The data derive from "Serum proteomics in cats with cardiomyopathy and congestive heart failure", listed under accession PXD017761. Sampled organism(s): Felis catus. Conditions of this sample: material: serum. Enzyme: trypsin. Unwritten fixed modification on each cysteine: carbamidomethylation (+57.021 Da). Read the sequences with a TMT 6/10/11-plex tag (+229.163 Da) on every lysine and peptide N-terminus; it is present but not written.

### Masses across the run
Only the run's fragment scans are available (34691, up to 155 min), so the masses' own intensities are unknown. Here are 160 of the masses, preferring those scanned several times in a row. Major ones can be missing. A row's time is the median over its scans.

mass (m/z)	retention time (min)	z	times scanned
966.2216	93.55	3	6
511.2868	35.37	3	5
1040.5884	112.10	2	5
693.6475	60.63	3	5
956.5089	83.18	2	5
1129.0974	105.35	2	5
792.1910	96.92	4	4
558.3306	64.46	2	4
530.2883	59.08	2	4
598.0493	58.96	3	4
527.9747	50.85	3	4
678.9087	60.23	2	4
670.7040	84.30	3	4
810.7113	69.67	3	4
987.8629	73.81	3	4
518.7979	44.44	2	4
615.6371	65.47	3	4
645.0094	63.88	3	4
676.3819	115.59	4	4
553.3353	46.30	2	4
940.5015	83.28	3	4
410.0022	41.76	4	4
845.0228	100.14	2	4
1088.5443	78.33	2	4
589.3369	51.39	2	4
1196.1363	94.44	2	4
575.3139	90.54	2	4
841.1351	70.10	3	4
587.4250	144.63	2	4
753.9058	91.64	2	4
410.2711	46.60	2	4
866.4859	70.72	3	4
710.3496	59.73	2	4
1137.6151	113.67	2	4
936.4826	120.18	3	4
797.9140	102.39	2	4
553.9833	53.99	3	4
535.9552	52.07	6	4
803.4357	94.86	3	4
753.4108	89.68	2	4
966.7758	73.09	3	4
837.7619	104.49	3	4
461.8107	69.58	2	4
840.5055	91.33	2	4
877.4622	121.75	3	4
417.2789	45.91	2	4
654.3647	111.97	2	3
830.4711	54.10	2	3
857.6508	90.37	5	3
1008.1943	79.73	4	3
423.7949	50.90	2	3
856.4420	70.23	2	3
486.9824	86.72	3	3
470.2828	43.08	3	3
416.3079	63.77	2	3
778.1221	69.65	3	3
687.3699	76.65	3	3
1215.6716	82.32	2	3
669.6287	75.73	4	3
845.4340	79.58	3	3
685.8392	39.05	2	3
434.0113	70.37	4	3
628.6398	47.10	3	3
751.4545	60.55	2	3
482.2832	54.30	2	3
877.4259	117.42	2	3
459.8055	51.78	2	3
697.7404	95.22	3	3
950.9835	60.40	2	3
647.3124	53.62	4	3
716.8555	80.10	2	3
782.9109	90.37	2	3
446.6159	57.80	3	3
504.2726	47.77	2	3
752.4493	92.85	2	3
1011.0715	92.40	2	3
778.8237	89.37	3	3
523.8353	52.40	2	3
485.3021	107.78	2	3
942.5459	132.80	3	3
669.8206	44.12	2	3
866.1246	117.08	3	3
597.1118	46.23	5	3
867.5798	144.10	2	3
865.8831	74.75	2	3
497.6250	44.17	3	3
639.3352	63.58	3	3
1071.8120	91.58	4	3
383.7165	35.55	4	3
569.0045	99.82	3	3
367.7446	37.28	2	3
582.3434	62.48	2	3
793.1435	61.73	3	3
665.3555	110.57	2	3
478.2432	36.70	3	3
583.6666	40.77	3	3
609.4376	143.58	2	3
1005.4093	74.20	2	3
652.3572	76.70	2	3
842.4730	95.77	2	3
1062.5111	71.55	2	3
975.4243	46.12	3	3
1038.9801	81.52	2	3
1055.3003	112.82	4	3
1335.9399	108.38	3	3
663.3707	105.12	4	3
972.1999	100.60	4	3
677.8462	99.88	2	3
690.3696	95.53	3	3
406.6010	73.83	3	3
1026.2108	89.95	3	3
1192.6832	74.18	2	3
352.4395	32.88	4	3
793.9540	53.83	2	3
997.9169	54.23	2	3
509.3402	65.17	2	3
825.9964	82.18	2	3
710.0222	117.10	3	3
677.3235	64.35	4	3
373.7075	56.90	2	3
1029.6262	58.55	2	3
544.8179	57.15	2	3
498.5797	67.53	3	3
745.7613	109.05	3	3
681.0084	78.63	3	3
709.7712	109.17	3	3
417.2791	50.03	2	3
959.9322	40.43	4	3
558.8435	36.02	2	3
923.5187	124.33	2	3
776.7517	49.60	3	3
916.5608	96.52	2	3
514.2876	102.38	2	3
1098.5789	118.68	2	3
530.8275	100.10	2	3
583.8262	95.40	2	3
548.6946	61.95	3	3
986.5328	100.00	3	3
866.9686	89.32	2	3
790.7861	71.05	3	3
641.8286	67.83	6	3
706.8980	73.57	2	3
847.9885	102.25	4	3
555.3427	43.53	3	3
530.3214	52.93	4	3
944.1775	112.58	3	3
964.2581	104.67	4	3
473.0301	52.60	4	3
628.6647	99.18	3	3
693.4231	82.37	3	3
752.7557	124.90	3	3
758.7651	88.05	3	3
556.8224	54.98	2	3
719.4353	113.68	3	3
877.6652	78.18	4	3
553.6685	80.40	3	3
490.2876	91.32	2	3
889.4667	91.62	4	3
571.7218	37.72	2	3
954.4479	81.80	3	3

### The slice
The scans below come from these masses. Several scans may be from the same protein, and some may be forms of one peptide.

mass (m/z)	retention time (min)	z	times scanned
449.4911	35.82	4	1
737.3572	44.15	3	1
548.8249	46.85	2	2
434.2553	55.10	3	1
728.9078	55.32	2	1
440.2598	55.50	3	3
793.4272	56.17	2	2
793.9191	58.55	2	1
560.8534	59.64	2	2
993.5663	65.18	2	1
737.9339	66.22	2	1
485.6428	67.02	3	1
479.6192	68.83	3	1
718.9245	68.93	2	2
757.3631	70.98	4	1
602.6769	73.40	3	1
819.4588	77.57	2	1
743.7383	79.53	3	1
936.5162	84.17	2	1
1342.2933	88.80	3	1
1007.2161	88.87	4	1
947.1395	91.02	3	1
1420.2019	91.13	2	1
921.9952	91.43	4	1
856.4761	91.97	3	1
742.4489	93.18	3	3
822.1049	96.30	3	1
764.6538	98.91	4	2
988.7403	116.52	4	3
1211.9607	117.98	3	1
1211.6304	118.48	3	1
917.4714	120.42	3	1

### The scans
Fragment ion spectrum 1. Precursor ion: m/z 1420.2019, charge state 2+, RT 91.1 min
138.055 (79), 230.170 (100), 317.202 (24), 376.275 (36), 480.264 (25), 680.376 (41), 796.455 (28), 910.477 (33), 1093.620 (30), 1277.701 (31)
Explained peaks: 230.170 [tag ion]; 317.202 [b1]; 376.275 [y1]; 480.264 [b2]; 680.376 [b4]; 796.455 [y4]; 910.477 [b6]; 1093.620 [y7]; 1277.701 [y9]
Suggested sequence: SYLSMVGSCCTSPSPTVCFLK
Probability correct: 90%
Lower-ranked matches: none found
From: Vitamin D-binding protein (GC, A0ABI7XRM3)

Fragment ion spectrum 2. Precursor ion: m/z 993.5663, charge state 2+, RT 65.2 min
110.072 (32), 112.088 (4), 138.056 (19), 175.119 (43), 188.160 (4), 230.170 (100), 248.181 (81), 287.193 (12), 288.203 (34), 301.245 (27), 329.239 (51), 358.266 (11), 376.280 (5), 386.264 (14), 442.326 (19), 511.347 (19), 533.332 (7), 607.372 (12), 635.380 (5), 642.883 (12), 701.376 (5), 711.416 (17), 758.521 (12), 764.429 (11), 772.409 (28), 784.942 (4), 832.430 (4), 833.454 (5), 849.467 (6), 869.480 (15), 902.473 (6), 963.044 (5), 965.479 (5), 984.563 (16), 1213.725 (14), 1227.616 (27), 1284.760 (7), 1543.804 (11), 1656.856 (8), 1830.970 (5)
Explained peaks: 112.088 [immonium R-NH3]; 175.119 [y1]; 230.170 [tag ion]; 301.245 [a1]; 329.239 [b1]; 1213.725 [b9]; 1284.760 [b10]
Suggested sequence: VVDITILTEALYSYR as its M+1 isotope
Probability correct: 75%
Lower-ranked matches: none found
From: Shieldin complex subunit 2 (SHLD2, A0ABI7WN05), if the peptide is right

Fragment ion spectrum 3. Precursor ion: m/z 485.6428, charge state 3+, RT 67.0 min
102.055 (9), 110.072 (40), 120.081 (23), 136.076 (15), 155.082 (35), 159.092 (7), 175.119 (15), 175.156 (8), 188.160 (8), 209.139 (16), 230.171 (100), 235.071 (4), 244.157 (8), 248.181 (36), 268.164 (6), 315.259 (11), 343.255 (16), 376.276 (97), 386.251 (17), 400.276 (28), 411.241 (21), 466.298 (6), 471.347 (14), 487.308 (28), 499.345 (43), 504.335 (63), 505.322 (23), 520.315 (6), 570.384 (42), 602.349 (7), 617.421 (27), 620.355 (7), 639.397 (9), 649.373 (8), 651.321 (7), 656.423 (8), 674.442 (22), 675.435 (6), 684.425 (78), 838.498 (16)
Explained peaks: 155.082 [internal PG]; 230.171 [tag ion]; 244.157 [y2-NH3 2+]; 268.164 [internal PGL]; 315.259 [a1]; 343.255 [b1]; 376.276 [y1]; 386.251 [y5 2+]; 400.276 [b2]; 471.347 [a3]; 487.308 [y2-NH3]; 499.345 [b3]; 504.335 [y2]; 570.384 [b4]; 617.421 [y3]; 674.442 [y4]; 684.425 [b5]; 838.498 [b7]
Suggested sequence: IGVANPGLQK
Probability correct: 99%
Lower-ranked matches: none found
From: Carbonic anhydrase (CA2, A0ABI7XXV4)

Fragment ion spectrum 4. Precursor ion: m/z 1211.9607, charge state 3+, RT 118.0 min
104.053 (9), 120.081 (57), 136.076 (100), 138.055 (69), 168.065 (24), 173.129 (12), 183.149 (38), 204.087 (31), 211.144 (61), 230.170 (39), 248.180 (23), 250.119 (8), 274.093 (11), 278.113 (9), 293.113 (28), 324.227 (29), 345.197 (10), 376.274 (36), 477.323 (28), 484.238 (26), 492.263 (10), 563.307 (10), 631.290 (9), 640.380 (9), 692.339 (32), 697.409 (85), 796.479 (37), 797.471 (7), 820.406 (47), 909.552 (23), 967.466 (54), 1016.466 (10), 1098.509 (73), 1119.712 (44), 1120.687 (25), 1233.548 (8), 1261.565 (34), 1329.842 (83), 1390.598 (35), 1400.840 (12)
Explained peaks: 104.053 [immonium M]; 120.081 [immonium F]; 136.076 [immonium Y]; 183.149 [internal LP-CO]; 211.144 [internal LP]; 230.170 [tag ion]; 250.119 [internal NY-CO]; 278.113 [internal NY]; 293.113 [internal YE]; 324.227 [internal LPL]; 345.197 [b1]; 376.274 [y1]; 477.323 [y2]; 492.263 [b2]; 563.307 [b3]; 640.380 [y3]; 692.339 [b4]; 697.409 [y4]; 796.479 [y5]; 820.406 [b5]; 909.552 [y6]; 967.466 [b6]; 1098.509 [b7]; 1119.712 [y8]; 1261.565 [b8]; 1390.598 [b9]
Suggested sequence: DFAEQFMYEYSINYGQAP(+15.99)LPLLVGYTK as its M+2 isotope
Probability correct: 95%
Lower-ranked matches: none found
From: Vitamin D-binding protein (GC, A0ABI7XRM3)

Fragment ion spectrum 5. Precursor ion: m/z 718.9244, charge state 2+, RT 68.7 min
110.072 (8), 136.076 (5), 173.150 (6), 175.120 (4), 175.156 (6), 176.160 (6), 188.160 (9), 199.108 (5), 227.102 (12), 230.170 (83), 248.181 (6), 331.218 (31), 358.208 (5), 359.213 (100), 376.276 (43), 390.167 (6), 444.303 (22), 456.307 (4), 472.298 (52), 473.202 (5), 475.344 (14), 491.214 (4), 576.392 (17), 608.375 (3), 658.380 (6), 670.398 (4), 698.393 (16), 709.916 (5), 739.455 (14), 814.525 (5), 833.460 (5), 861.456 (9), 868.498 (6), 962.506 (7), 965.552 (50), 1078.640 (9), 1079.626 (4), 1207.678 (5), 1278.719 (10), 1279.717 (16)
Explained peaks: 136.076 [immonium Y]; 199.108 [internal PE-CO]; 227.102 [internal PE]; 230.170 [tag ion]; 331.218 [a1]; 359.213 [b1]; 376.276 [y1]; 390.167 [internal PEY]; 444.303 [a2]; 472.298 [b2]; 475.344 [y2]; 491.214 [internal PEYT]; 576.392 [y3]; 670.398 [a4]; 698.393 [b4]; 709.916 [prec-H2O 2+]; 739.455 [y4]; 833.460 [a5]; 861.456 [b5]; 868.498 [y5]; 962.506 [b6]; 965.552 [y6]; 1078.640 [y7]
Suggested sequence: ELPEYTVK
Probability correct: 99%
Lower-ranked matches: none found
From: Vitamin D-binding protein (GC, A0ABI7XRM3)

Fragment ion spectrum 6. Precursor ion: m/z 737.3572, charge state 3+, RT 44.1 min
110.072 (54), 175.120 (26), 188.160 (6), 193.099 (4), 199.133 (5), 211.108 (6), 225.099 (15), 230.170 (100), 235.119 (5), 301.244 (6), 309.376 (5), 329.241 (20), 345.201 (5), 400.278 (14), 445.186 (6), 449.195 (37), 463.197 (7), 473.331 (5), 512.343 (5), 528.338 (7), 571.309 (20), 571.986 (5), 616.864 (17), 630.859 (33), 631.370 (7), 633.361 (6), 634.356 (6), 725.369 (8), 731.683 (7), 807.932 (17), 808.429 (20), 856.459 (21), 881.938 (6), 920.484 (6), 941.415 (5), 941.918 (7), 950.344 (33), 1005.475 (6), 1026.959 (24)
Explained peaks: 175.120 [y1]; 225.099 [y3 2+]; 230.170 [tag ion]; 301.244 [a1]; 329.241 [b1]; 400.278 [b2]; 449.195 [y3]; 528.338 [b3]; 630.859 [b7 2+]; 731.683 [prec-NH3 3+]; 941.415 [y13 2+]; 941.918 [y13 2+ isotope]; 950.344 [y7]
Suggested sequence: VAQCSQKPCEDNCR
Probability correct: 90%
Lower-ranked matches: none found
From: von Willebrand factor (VWF, A0ABI7ZWC1)

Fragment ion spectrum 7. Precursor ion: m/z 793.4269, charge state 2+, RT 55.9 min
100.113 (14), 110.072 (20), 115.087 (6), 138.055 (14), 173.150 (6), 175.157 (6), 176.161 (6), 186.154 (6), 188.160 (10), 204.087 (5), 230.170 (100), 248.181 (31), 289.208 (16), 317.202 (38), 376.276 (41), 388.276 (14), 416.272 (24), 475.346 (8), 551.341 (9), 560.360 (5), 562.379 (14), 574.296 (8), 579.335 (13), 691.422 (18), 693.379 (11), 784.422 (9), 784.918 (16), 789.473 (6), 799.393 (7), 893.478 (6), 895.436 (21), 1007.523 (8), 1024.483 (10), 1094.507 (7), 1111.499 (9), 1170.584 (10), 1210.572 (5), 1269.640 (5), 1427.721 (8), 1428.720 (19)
Explained peaks: 230.170 [tag ion]; 289.208 [a1]; 317.202 [b1]; 376.276 [y1]; 388.276 [a2]; 416.272 [b2]; 475.346 [y2]; 551.341 [a3]; 562.379 [y3]; 579.335 [b3]; 691.422 [y4]; 693.379 [b4]; 784.422 [prec-H2O 2+]; 784.918 [prec-NH3 2+]; 893.478 [y6]; 895.436 [b6]; 1007.523 [y7]; 1024.483 [b7]; 1111.499 [b8]; 1170.584 [y8]; 1210.572 [b9]; 1269.640 [y9]
Suggested sequence: SVYNSDESVK
Probability correct: 99%
Lower-ranked matches: none found
From: Anaphylatoxin-like domain-containing protein (A0ABI7X0R5)

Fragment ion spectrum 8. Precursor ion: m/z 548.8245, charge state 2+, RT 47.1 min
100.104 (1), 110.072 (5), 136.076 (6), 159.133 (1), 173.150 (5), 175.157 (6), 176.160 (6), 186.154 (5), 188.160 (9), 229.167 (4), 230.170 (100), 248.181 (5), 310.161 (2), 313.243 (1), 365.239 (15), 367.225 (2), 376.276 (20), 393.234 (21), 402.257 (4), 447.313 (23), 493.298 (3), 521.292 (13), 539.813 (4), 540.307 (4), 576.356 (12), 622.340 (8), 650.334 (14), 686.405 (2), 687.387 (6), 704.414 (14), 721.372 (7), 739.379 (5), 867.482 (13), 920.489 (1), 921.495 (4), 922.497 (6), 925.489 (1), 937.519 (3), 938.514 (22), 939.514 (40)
Explained peaks: nothing assigned
Suggested sequence: unknown

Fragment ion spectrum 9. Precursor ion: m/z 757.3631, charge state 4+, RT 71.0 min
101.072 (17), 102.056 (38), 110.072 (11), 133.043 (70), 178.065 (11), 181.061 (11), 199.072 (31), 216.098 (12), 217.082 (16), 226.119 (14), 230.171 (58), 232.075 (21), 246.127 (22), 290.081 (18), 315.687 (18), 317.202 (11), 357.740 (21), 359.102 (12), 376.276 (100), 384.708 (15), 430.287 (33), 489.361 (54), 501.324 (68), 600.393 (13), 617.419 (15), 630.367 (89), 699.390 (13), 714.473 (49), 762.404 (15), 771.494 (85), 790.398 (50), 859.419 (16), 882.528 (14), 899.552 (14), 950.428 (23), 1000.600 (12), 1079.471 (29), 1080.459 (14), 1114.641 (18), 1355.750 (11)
Explained peaks: 101.072 [immonium Q]; 102.056 [immonium E]; 133.043 [immonium C(cam)]; 199.072 [internal ES-H2O]; 216.098 [internal NT]; 217.082 [internal ES]; 226.119 [internal PQ]; 230.171 [tag ion]; 232.075 [internal AC]; 290.081 [internal EC]; 317.202 [b1]; 357.740 [y4 2+]; 376.276 [y1]; 430.287 [b2]; 489.361 [y2]; 501.324 [b3]; 600.393 [y3-NH3]; 617.419 [y3]; 630.367 [b4]; 714.473 [y4]; 762.404 [a5]; 771.494 [y5]; 790.398 [b5]; 882.528 [y6-NH3]; 899.552 [y6]; 950.428 [b6]; 1000.600 [y7]; 1079.471 [b7]; 1114.641 [y8]
Suggested sequence: SLAECCESEDSAACINTQGPQLK
Probability correct: 99%
Lower-ranked matches: none found
From: Vitamin D-binding protein (GC, A0ABI7XRM3)

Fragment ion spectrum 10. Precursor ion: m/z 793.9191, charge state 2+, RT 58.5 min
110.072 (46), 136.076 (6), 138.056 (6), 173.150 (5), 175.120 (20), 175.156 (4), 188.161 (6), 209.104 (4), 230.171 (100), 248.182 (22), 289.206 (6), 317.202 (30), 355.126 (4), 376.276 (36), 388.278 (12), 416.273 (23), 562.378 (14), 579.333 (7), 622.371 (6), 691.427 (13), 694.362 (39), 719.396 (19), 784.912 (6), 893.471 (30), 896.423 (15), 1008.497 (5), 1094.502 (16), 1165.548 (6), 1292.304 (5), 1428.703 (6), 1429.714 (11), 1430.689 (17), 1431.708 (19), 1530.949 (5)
Relative to scan 7, this peptide measures about 0.98 Da heavier. Shared peaks include that scan's b1, b2, b3, y1, y3, y4 and y6. Shifted by that mass: that scan's b4 to 694.362, b6 to 896.423, y7 to 1008.497.
Explained peaks: 136.076 [immonium Y]; 230.171 [tag ion]; 289.206 [a1]; 317.202 [b1]; 376.276 [y1]; 388.278 [a2]; 416.273 [b2]; 562.378 [y3]; 579.333 [b3]; 691.427 [y4]; 694.362 [b4]; 784.912 [prec-H2O 2+]; 893.471 [y6]; 896.423 [b6]; 1008.497 [y7]; 1094.502 [b8-H2O]
Suggested sequence: SVYN(+0.98)SDESVK
Probability correct: 99%
Lower-ranked matches: none found
From: Anaphylatoxin-like domain-containing protein (A0ABI7X0R5)

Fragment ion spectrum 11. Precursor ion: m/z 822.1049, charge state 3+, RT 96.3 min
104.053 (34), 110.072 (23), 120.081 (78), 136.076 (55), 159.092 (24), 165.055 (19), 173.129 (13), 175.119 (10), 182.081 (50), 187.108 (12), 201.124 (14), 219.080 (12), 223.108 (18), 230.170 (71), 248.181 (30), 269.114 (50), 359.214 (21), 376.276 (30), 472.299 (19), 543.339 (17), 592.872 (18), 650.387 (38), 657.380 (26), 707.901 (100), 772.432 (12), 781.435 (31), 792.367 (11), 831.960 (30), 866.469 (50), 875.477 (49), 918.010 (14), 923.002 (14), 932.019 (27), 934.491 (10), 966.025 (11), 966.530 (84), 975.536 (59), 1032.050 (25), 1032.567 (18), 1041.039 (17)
Explained peaks: 104.053 [immonium M]; 120.081 [immonium F]; 136.076 [immonium Y]; 173.129 [internal SL-CO]; 182.081 [y1]; 187.108 [internal VS]; 201.124 [internal SL]; 230.170 [tag ion]; 269.114 [y2]; 359.214 [b1]; 472.299 [b2]; 543.339 [b3]; 592.872 [b7 2+]; 650.387 [b8 2+]; 657.380 [b4]; 707.901 [b9 2+]; 772.432 [b10-H2O 2+]; 781.435 [b10 2+]; 831.960 [b11 2+]; 866.469 [b12-H2O 2+]; 875.477 [b12 2+]; 923.002 [b13-H2O 2+]; 932.019 [b13 2+]; 966.530 [b14-H2O 2+]; 975.536 [b14 2+]
Suggested sequence: ELANLGKDDFTSLSM(+15.99)VSY
Probability correct: 90%
Lower-ranked matches: none found
From: Vitamin D-binding protein (GC, A0ABI7XRM3)

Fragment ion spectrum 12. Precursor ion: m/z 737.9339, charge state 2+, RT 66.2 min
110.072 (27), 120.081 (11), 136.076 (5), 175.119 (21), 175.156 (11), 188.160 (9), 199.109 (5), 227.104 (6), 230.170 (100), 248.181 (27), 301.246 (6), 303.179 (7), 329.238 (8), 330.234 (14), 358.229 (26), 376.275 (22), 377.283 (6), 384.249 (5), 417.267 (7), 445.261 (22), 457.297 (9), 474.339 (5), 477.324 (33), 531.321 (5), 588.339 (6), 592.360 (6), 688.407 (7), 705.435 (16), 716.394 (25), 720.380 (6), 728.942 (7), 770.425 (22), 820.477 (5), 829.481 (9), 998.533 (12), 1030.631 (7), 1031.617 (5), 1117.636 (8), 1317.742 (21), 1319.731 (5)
Explained peaks: 230.170 [tag ion]; 330.234 [a1]; 358.229 [b1]; 376.275 [y1]; 417.267 [a2]; 445.261 [b2]; 477.324 [y2]; 688.407 [y4-NH3]; 705.435 [y4]; 770.425 [b5]; 998.533 [b7]; 1117.636 [y8]
Suggested sequence: QSPIDIDTK
Probability correct: 99%
Lower-ranked matches: none found
From: Carbonic anhydrase (CA2, A0ABI7XXV4)

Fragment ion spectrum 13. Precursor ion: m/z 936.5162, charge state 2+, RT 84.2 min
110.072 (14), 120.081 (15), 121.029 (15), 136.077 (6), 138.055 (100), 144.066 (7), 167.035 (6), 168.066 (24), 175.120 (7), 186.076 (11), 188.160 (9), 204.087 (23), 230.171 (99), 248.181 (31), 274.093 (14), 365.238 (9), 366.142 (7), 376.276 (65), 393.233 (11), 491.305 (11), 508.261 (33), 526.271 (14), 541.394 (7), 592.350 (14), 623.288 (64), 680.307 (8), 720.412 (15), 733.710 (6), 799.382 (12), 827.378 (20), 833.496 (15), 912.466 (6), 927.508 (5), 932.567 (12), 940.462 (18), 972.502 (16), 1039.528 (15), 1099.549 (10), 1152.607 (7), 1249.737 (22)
Explained peaks: 120.081 [immonium F]; 136.077 [immonium Y]; 230.171 [tag ion]; 365.238 [a1]; 376.276 [y1]; 393.233 [b1]; 491.305 [y2]; 508.261 [b2]; 592.350 [y3]; 623.288 [b3]; 680.307 [b4]; 720.412 [y4]; 799.382 [a5]; 827.378 [b5]; 833.496 [y5]; 912.466 [a6]; 927.508 [prec-H2O 2+]; 932.567 [y6]; 940.462 [b6]; 1039.528 [b7]; 1152.607 [b8]; 1249.737 [y9]
Suggested sequence: YDN(+0.98)GFIVIQTDK
Probability correct: 99%
Lower-ranked matches: none found
From: Anaphylatoxin-like domain-containing protein (A0ABI7X0R5)

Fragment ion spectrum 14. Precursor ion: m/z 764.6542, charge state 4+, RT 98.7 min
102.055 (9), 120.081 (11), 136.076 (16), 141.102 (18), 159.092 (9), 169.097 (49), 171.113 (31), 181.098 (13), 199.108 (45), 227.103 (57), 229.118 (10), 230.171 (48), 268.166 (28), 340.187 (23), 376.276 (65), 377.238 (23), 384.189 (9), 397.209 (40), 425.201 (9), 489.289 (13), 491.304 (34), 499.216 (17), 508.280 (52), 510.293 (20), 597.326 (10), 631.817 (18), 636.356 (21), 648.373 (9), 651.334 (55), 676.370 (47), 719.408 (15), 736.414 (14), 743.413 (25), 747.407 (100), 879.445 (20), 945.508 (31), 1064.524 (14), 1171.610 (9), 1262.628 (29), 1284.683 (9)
Explained peaks: 102.055 [immonium E]; 120.081 [immonium F]; 141.102 [internal PA-CO]; 169.097 [internal PA]; 171.113 [internal AV]; 181.098 [internal PT-H2O]; 199.108 [internal PT]; 227.103 [internal PE]; 229.118 [internal VE]; 230.171 [tag ion]; 268.166 [internal PAV]; 340.187 [internal PEL]; 376.276 [y1]; 377.238 [b1]; 384.189 [internal PTGQ]; 397.209 [internal PAVE]; 425.201 [internal PTPE]; 491.304 [y2]; 499.216 [internal PTGQD]; 508.280 [b2]; 510.293 [internal PAVEL]; 631.817 [y9 2+]; 648.373 [a4]; 651.334 [y3]; 676.370 [b4]; 719.408 [a5]; 747.407 [b5]; 879.445 [y5]; 945.508 [b7]; 1064.524 [y7]; 1171.610 [b9]; 1262.628 [y9]; 1284.683 [b10]
Suggested sequence: FMPAAPTPELPAVELPTGQDLCDK
Probability correct: 99%
Lower-ranked matches: none found
From: Vitamin D-binding protein (GC, A0ABI7XRM3)

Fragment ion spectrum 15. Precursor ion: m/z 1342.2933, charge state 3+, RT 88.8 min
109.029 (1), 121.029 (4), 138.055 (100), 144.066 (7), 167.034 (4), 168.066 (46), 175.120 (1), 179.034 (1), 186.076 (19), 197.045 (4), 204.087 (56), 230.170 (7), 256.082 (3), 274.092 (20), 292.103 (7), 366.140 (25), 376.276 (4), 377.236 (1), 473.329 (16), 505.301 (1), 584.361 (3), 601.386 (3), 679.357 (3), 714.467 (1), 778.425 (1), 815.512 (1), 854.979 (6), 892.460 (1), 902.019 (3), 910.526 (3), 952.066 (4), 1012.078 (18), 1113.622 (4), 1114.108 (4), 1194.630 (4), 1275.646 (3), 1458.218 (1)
Explained peaks: 138.055 [ox HexNAc fragment]; 144.066 [ox HexNAc fragment]; 168.066 [ox HexNAc-2H2O]; 186.076 [ox HexNAc-H2O]; 204.087 [ox HexNAc]; 230.170 [tag ion]; 274.092 [ox NeuAc-H2O]; 292.103 [ox NeuAc]; 366.140 [ox HexHexNAc]; 376.276 [y1]; 377.236 [b1]; 473.329 [y2]; 505.301 [b2]; 584.361 [y3-NH3]; 601.386 [y3]; 679.357 [b4]; 714.467 [y4]; 778.425 [b5]; 815.512 [y5]; 892.460 [b6]; 910.526 [Y0 2+]; 1012.078 [Y1 2+]; 1113.622 [Y2 2+]; 1194.630 [Y3 2+]; 1275.646 [Y4 2+]
Suggested sequence: FQSSVN(+2204.77)LTIQPK
Probability correct: 90%
Lower-ranked matches: none found
From: Anaphylatoxin-like domain-containing protein (A0ABI7X0R5)

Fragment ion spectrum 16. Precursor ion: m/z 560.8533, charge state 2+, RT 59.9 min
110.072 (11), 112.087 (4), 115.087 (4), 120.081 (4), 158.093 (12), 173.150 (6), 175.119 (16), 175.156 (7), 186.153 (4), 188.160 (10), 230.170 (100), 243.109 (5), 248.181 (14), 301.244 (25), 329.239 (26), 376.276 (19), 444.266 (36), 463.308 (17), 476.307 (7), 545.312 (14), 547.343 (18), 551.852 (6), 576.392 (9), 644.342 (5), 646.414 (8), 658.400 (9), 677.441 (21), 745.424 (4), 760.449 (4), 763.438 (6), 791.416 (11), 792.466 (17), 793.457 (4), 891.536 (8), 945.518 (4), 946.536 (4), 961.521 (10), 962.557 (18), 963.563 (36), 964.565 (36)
Explained peaks: nothing assigned
Suggested sequence: no reliable match

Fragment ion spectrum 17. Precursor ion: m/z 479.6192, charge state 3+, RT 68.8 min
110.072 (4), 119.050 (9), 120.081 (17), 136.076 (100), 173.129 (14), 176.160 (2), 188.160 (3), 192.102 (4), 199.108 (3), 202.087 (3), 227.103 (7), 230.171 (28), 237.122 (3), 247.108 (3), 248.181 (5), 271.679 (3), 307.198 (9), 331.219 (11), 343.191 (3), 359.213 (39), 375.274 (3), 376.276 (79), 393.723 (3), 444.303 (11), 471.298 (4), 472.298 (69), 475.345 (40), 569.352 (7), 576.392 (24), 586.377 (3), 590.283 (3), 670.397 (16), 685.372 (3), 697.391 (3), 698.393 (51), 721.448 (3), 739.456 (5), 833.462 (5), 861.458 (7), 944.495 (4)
Same neutral mass as scan 5, in a different charge state and at about the same time. The peaks in common include that scan's b1, b2, b4, b5, y1, y2, y3 and y4.
Explained peaks: 136.076 [immonium Y]; 199.108 [internal PE-CO]; 227.103 [internal PE]; 230.171 [tag ion]; 331.219 [a1]; 359.213 [b1]; 376.276 [y1]; 444.303 [a2]; 472.298 [b2]; 475.345 [y2]; 569.352 [b3]; 576.392 [y3]; 590.283 [internal PEYTV]; 670.397 [a4]; 698.393 [b4]; 721.448 [y4-H2O]; 739.456 [y4]; 833.462 [a5]; 861.458 [b5]; 944.495 [b6-H2O]
Suggested sequence: ELPEYTVK
Probability correct: 99%
Lower-ranked matches: none found
From: Vitamin D-binding protein (GC, A0ABI7XRM3)

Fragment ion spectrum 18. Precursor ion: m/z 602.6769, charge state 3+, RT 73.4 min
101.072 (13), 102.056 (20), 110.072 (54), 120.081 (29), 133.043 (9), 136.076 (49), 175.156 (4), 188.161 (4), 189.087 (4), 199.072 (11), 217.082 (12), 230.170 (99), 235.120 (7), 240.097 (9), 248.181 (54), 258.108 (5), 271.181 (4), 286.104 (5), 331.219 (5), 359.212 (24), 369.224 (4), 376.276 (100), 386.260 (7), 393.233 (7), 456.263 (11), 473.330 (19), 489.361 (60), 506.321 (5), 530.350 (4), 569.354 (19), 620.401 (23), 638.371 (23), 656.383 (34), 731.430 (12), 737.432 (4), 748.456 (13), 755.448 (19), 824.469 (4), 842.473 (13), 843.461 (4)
Explained peaks: 101.072 [immonium Q]; 102.056 [immonium E]; 189.087 [internal SE-CO]; 199.072 [internal SE-H2O]; 217.082 [internal SE]; 230.170 [tag ion]; 240.097 [internal EQ-H2O]; 258.108 [internal EQ]; 331.219 [a1]; 359.212 [b1]; 376.276 [y1]; 456.263 [b2]; 489.361 [y2]; 569.354 [b3]; 620.401 [y3]; 638.371 [b4-H2O]; 656.383 [b4]; 731.430 [y4-NH3]; 737.432 [b5-H2O]; 748.456 [y4]; 755.448 [b5]; 824.469 [b6-H2O]; 842.473 [b6]
Suggested sequence: EPISVSSEQMLK
Probability correct: 99%
Lower-ranked matches: none found
From: Carbonic anhydrase (CA2, A0ABI7XXV4)

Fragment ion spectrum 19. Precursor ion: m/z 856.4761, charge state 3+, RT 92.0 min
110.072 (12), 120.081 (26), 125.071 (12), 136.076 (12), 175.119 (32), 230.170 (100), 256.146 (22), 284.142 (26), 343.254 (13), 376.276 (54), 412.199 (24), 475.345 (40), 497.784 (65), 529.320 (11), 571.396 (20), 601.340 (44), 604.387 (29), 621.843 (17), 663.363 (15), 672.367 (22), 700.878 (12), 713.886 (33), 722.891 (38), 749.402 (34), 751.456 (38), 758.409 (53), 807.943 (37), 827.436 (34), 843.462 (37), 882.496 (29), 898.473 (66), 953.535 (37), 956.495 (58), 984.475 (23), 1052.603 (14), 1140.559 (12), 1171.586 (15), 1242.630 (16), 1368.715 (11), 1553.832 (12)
Explained peaks: 120.081 [immonium F]; 136.076 [immonium Y]; 230.170 [tag ion]; 376.276 [y1]; 475.345 [y2]; 497.784 [b4 2+]; 604.387 [y3]; 621.843 [b6 2+]; 672.367 [b7 2+]; 722.891 [b8 2+]; 749.402 [b9-H2O 2+]; 751.456 [y4]; 758.409 [b9 2+]; 807.943 [b10 2+]; 843.462 [b11 2+]; 882.496 [y5]; 953.535 [y6]; 1052.603 [y7]
Suggested sequence: YKEDFTTTAVAMFEVK
Probability correct: 99%
Lower-ranked matches: none found
From: Anaphylatoxin-like domain-containing protein (A0ABI7X0R5)

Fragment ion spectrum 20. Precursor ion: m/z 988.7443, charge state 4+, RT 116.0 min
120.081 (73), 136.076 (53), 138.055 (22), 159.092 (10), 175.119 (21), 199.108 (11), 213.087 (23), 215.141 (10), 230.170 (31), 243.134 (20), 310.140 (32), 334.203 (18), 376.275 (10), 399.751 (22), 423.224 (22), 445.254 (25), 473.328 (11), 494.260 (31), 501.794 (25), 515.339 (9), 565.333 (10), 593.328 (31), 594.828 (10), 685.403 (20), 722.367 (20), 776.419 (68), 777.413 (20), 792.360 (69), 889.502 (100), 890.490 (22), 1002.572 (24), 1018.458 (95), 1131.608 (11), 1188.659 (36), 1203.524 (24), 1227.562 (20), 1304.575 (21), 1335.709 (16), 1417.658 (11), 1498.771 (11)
Explained peaks: nothing assigned
Suggested sequence: no confident match

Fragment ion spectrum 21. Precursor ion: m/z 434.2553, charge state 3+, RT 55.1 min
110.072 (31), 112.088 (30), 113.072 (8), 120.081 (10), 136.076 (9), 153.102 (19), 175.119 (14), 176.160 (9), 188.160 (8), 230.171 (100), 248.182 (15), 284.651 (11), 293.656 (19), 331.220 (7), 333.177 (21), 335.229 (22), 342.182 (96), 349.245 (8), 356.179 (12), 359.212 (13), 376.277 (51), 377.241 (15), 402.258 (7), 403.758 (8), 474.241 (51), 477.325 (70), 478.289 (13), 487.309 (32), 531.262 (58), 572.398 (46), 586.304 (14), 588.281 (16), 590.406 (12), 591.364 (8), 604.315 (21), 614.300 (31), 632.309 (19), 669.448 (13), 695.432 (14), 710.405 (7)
Explained peaks: nothing assigned
Suggested sequence: no confident match

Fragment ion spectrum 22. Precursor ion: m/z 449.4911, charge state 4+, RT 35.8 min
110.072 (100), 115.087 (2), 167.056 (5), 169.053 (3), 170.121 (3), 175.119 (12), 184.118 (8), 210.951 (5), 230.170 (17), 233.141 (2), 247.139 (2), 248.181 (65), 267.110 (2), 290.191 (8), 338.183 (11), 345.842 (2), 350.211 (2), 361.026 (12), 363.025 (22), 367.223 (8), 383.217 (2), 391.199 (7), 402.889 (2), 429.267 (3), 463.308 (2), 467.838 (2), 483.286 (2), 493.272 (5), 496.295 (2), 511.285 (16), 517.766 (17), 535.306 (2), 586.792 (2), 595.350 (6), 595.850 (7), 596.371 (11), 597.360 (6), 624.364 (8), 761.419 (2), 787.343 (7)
Explained peaks: nothing assigned
Suggested sequence: no peptide assigned

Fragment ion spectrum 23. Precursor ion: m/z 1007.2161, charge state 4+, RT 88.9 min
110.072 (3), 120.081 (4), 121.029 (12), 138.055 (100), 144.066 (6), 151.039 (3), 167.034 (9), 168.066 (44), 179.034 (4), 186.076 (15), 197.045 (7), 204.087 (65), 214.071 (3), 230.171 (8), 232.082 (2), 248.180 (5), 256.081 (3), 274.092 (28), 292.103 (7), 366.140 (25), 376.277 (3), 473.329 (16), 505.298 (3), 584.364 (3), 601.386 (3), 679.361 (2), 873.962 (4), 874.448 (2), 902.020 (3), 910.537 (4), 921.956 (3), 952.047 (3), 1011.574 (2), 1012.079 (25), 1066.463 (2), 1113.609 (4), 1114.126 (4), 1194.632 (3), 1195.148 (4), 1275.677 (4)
Explained peaks: 120.081 [immonium F]; 138.055 [ox HexNAc fragment]; 144.066 [ox HexNAc fragment]; 168.066 [ox HexNAc-2H2O]; 186.076 [ox HexNAc-H2O]; 204.087 [ox HexNAc]; 230.171 [tag ion]; 274.092 [ox NeuAc-H2O]; 292.103 [ox NeuAc]; 366.140 [ox HexHexNAc]; 376.277 [y1]; 473.329 [y2]; 505.298 [b2]; 584.364 [y3-NH3]; 601.386 [y3]; 679.361 [b4]; 910.537 [Y0 2+]; 1012.079 [Y1 2+]; 1113.609 [Y2 2+]; 1275.677 [Y4 2+]
Suggested sequence: FQSSVN(+2204.77)LTIQPK as its M+1 isotope
Probability correct: 90%
Lower-ranked matches: none found
From: Anaphylatoxin-like domain-containing protein (A0ABI7X0R5)

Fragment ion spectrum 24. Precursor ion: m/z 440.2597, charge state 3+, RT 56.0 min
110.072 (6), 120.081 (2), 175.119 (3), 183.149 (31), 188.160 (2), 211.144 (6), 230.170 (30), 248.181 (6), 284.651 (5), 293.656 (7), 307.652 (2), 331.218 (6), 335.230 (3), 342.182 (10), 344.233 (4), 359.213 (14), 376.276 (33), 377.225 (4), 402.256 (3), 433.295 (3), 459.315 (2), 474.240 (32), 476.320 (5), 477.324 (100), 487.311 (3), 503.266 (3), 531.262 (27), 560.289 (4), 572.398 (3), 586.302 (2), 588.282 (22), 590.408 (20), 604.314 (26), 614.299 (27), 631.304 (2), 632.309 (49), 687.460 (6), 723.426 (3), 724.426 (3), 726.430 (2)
Explained peaks: 183.149 [internal PI-CO]; 211.144 [internal PI]; 230.170 [tag ion]; 331.218 [a1]; 335.230 [y4-H2O 2+]; 344.233 [y4 2+]; 359.213 [b1]; 376.276 [y1]; 459.315 [y2-H2O]; 474.240 [b2]; 477.324 [y2]; 503.266 [a3]; 531.262 [b3]; 572.398 [y3-H2O]; 590.408 [y3]; 604.314 [a4]; 614.299 [b4-H2O]; 632.309 [b4]; 687.460 [y4]
Suggested sequence: EDGTPITK
Probability correct: 99%
Lower-ranked matches: none found
From: Ig lambda variable (A0A291NHA2)

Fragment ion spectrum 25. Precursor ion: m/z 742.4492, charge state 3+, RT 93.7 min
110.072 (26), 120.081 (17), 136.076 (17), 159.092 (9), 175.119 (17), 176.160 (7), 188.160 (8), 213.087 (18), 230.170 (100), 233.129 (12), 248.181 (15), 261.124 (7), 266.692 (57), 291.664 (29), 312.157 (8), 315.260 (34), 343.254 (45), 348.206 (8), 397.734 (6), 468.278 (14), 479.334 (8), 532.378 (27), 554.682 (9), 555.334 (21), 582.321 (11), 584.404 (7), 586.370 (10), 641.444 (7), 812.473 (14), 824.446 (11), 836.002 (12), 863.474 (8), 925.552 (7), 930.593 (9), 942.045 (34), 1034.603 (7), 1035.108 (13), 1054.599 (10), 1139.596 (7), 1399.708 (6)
Explained peaks: 175.119 [y1]; 213.087 [internal PD]; 230.170 [tag ion]; 266.692 [y2 2+]; 312.157 [internal PDV]; 315.260 [a1]; 343.254 [b1]; 532.378 [y2]; 555.334 [b3]; 586.370 [y8 2+]; 812.473 [b6]; 836.002 [y13 2+]; 925.552 [b7]; 930.593 [y6]; 942.045 [y15 2+]; 1054.599 [b8]
Suggested sequence: LPDVSALELQGLIDKR
Probability correct: 99%
Lower-ranked matches: none found
From: Vitamin D-binding protein (GC, A0ABI7XRM3)

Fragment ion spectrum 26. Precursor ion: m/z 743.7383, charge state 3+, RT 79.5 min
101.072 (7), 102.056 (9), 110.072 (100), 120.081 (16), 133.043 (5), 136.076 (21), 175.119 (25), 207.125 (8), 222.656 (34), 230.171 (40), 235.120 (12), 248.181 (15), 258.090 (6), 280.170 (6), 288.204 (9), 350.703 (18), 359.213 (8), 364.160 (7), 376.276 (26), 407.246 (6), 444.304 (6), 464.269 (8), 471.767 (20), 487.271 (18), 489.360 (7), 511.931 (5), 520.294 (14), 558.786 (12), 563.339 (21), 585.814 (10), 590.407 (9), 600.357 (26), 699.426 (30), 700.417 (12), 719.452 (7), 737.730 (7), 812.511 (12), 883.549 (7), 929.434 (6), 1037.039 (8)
Explained peaks: 101.072 [immonium Q]; 102.056 [immonium E]; 175.119 [y1]; 222.656 [y3 2+]; 230.171 [tag ion]; 280.170 [y4 2+]; 288.204 [y2]; 359.213 [b1]; 444.304 [y3]; 487.271 [b2]; 558.786 [y9 2+]; 600.357 [b3]; 699.426 [b4]; 737.730 [prec-H2O 3+]; 812.511 [b5]; 883.549 [b6]; 929.434 [y7-NH3]
Suggested sequence: EQLVLATEGLEEEDRLR
Probability correct: 99%
Lower-ranked matches: none found
From: Angiotensinogen (AGT, A0ABI7XUA2)

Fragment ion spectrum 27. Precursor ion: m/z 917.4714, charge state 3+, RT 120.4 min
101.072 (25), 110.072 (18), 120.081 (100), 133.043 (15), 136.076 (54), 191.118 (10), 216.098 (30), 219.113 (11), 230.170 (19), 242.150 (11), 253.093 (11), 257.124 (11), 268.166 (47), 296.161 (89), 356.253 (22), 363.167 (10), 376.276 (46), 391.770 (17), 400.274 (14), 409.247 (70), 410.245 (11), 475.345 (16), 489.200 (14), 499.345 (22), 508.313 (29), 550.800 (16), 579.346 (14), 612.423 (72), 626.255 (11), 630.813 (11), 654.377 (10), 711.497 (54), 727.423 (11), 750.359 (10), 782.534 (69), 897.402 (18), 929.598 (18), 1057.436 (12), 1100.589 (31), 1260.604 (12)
Explained peaks: nothing assigned
Suggested sequence: no confident match

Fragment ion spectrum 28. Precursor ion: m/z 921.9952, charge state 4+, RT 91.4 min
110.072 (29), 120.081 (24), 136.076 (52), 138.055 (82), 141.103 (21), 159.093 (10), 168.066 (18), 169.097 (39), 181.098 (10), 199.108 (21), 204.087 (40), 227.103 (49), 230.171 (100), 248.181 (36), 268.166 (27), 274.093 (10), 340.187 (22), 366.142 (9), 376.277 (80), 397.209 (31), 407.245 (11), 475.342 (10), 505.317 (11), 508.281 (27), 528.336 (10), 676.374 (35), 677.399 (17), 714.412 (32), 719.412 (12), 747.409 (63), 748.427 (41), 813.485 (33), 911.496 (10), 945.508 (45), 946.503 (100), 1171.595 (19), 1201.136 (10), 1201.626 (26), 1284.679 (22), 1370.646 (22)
Against scan 14, this peptide measures about 629.36 Da heavier. Shared peaks include that scan's b2, b4, b5, b7, b9, b10 and y1. Shifted by that mass, divided by the ion's charge: that scan's y9 2+ to 946.503 (y13 2+ here).
Explained peaks: 120.081 [immonium F]; 230.171 [tag ion]; 268.166 [internal PAV]; 340.187 [internal PEL]; 376.277 [y1]; 397.209 [internal PAVE]; 508.281 [b2]; 676.374 [b4]; 719.412 [a5]; 747.409 [b5]; 945.508 [b7]; 946.503 [y13 2+]; 1171.595 [b9]; 1201.136 [y18 2+]; 1284.679 [b10]
Suggested sequence: FMPAAPTPELPAVELPTGQDLCDKGNTK
Probability correct: 90%
Lower-ranked matches: none found
From: Vitamin D-binding protein (GC, A0ABI7XRM3)

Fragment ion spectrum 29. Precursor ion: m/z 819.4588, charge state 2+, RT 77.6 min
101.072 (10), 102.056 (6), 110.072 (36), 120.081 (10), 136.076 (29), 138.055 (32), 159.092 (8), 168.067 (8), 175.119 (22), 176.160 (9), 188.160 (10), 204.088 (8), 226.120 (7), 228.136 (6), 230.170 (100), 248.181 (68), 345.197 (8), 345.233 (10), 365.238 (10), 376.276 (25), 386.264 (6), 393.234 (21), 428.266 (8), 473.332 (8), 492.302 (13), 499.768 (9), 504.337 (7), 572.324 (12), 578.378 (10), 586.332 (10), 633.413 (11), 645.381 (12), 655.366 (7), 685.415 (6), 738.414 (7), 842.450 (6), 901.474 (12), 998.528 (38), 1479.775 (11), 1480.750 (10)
Explained peaks: 101.072 [immonium Q]; 136.076 [immonium Y]; 159.092 [immonium W]; 230.170 [tag ion]; 365.238 [a1]; 376.276 [y1]; 393.234 [b1]; 492.302 [b2]; 504.337 [y2]; 655.366 [b3]
Suggested sequence: YVYWYQQK as its M+2 isotope
Probability correct: 65%
Lower-ranked matches: none found
From: Ig lambda variable (A0A291NH93), if the peptide is right

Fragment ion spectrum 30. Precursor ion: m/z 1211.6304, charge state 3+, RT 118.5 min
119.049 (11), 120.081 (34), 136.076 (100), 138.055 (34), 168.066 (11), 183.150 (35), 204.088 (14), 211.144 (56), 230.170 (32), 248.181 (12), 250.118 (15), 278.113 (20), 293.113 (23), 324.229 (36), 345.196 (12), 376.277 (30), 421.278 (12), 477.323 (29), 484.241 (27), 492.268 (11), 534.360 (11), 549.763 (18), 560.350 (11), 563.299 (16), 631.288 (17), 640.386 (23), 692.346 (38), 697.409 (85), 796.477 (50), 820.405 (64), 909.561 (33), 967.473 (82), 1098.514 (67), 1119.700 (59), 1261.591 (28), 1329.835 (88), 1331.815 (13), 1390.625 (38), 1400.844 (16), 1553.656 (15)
Explained peaks: 120.081 [immonium F]; 136.076 [immonium Y]; 183.150 [internal LP-CO]; 211.144 [internal LP]; 230.170 [tag ion]; 250.118 [internal NY-CO]; 278.113 [internal NY]; 293.113 [internal YE]; 324.229 [internal LPL]; 345.196 [b1]; 376.277 [y1]; 477.323 [y2]; 492.268 [b2]; 560.350 [y8 2+]; 563.299 [b3]; 640.386 [y3]; 692.346 [b4]; 697.409 [y4]; 796.477 [y5]; 820.405 [b5]; 909.561 [y6]; 967.473 [b6]; 1098.514 [b7]; 1119.700 [y8]; 1261.591 [b8]; 1390.625 [b9]
Suggested sequence: DFAEQFMYEYSINYGQAP(+15.99)LPLLVGYTK as its M+1 isotope
Probability correct: 90%
Lower-ranked matches: none found
From: Vitamin D-binding protein (GC, A0ABI7XRM3)

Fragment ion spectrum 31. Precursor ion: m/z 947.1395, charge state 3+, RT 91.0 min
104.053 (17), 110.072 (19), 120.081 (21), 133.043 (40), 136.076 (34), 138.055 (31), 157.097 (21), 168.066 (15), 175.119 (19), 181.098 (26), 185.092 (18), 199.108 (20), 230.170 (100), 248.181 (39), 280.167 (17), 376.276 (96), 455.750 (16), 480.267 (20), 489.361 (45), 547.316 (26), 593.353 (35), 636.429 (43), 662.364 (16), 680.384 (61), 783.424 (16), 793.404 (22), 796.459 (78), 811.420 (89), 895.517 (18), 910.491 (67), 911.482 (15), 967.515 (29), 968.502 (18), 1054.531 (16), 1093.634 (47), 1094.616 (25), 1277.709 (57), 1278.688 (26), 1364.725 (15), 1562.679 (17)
The same neutral mass as scan 1, at another charge and at about the same time. The peaks in common include that scan's b2, b4, b6, y1, y4, y7 and y9.
Explained peaks: 104.053 [immonium M]; 120.081 [immonium F]; 133.043 [immonium C(cam)]; 136.076 [immonium Y]; 157.097 [internal VG]; 181.098 [internal PT-H2O]; 185.092 [internal SP]; 199.108 [internal PT]; 230.170 [tag ion]; 376.276 [y1]; 480.267 [b2]; 489.361 [y2]; 547.316 [y7 2+]; 593.353 [b3]; 636.429 [y3]; 662.364 [b4-H2O]; 680.384 [b4]; 783.424 [a5]; 793.404 [b5-H2O]; 796.459 [y4]; 811.420 [b5]; 895.517 [y5]; 910.491 [b6]; 967.515 [b7]; 1054.531 [b8]; 1093.634 [y7]; 1277.709 [y9]; 1364.725 [y10]; 1562.679 [b12]
Suggested sequence: SYLSMVGSCCTSPSPTVCFLK
Probability correct: 99%
Lower-ranked matches: none found
From: Vitamin D-binding protein (GC, A0ABI7XRM3)

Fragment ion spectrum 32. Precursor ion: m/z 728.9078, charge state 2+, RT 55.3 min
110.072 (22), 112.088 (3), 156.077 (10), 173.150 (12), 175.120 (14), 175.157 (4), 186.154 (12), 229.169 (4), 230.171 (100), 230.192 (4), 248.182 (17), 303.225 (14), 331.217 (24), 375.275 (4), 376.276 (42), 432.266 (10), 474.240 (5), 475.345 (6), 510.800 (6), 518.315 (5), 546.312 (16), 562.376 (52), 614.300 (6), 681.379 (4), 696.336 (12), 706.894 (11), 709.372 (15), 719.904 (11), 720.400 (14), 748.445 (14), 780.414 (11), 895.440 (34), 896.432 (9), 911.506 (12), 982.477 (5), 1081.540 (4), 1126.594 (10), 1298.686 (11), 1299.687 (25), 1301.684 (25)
Explained peaks: 230.171 [tag ion]; 303.225 [a1]; 331.217 [b1]; 376.276 [y1]; 475.345 [y2]; 562.376 [y3]; 719.904 [prec-H2O 2+]; 720.400 [prec-NH3 2+]; 780.414 [b5]; 895.440 [b6]; 982.477 [b7]; 1081.540 [b8]; 1126.594 [y8]
Suggested sequence: TAYNTDSVK
Probability correct: 98%
Lower-ranked matches: none found
From: IgH variable region (A0A291NGX5)

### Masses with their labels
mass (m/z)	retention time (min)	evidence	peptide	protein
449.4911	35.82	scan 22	unassigned	-
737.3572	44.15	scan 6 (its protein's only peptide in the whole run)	VAQCSQKPCEDNCR	VWF (rests on one peptide)
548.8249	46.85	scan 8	unassigned	-
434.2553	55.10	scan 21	unassigned	-
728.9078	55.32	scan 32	TAYNTDSVK	IgH variable region (A0A291NGX5)
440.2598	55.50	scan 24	EDGTPITK	Ig lambda variable (A0A291NHA2)
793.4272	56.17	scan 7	SVYNSDESVK	Anaphylatoxin-like domain-containing protein (A0ABI7X0R5)
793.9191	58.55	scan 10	SVYN(+0.98)SDESVK	Anaphylatoxin-like domain-containing protein (A0ABI7X0R5)
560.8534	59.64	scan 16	unassigned	-
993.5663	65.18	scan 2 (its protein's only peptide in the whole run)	VVDITILTEALYSYR as its M+1 isotope (uncertain)	SHLD2, if the peptide is right (rests on one peptide)
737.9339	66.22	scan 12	QSPIDIDTK	CA2
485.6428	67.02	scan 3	IGVANPGLQK	CA2
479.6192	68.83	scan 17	ELPEYTVK	Vitamin D-binding protein (A0ABI7XRM3)
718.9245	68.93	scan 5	ELPEYTVK	Vitamin D-binding protein (A0ABI7XRM3)
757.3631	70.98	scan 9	SLAECCESEDSAACINTQGPQLK	Vitamin D-binding protein (A0ABI7XRM3)
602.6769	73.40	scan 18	EPISVSSEQMLK	CA2
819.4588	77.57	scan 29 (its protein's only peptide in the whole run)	YVYWYQQK as its M+2 isotope (uncertain)	Ig lambda variable (A0A291NH93), if the peptide is right (rests on one peptide)
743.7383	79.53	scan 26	EQLVLATEGLEEEDRLR	AGT
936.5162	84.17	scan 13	YDN(+0.98)GFIVIQTDK	Anaphylatoxin-like domain-containing protein (A0ABI7X0R5)
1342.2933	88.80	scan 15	FQSSVN(+2204.77)LTIQPK	Anaphylatoxin-like domain-containing protein (A0ABI7X0R5)
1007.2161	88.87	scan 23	FQSSVN(+2204.77)LTIQPK as its M+1 isotope	Anaphylatoxin-like domain-containing protein (A0ABI7X0R5)
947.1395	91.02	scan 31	SYLSMVGSCCTSPSPTVCFLK	Vitamin D-binding protein (A0ABI7XRM3)
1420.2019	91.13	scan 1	SYLSMVGSCCTSPSPTVCFLK	Vitamin D-binding protein (A0ABI7XRM3)
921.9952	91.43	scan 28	FMPAAPTPELPAVELPTGQDLCDKGNTK	Vitamin D-binding protein (A0ABI7XRM3)
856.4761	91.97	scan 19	YKEDFTTTAVAMFEVK	Anaphylatoxin-like domain-containing protein (A0ABI7X0R5)
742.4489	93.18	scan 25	LPDVSALELQGLIDKR	Vitamin D-binding protein (A0ABI7XRM3)
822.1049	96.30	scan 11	ELANLGKDDFTSLSM(+15.99)VSY	Vitamin D-binding protein (A0ABI7XRM3)
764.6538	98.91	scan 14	FMPAAPTPELPAVELPTGQDLCDK	Vitamin D-binding protein (A0ABI7XRM3)
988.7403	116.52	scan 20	unassigned	-
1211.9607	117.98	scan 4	DFAEQFMYEYSINYGQAP(+15.99)LPLLVGYTK as its M+2 isotope	Vitamin D-binding protein (A0ABI7XRM3)
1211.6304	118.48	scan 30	DFAEQFMYEYSINYGQAP(+15.99)LPLLVGYTK as its M+1 isotope	Vitamin D-binding protein (A0ABI7XRM3)
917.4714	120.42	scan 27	unassigned	-

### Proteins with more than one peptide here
- Scans 1, 4, 5, 9, 11, 14, 17, 25, 28, 30 and 31: 8 peptides of Vitamin D-binding protein (GC, A0ABI7XRM3). These scans cover residues 31-48, 154-201, 277-284, 314-341, 371-393 and 430-445 of its 474 residues.
- Scans 3, 12 and 18: 3 peptides of Carbonic anhydrase (CA2, A0ABI7XXV4). These scans cover residues 28-36, 149-158 and 213-224 of its 260 residues.
- Scans 7, 10, 13, 15, 19 and 23: 4 peptides of Anaphylatoxin-like domain-containing protein (A0ABI7X0R5). These scans cover residues 115-126, 157-178 and 241-256 of its 336 residues.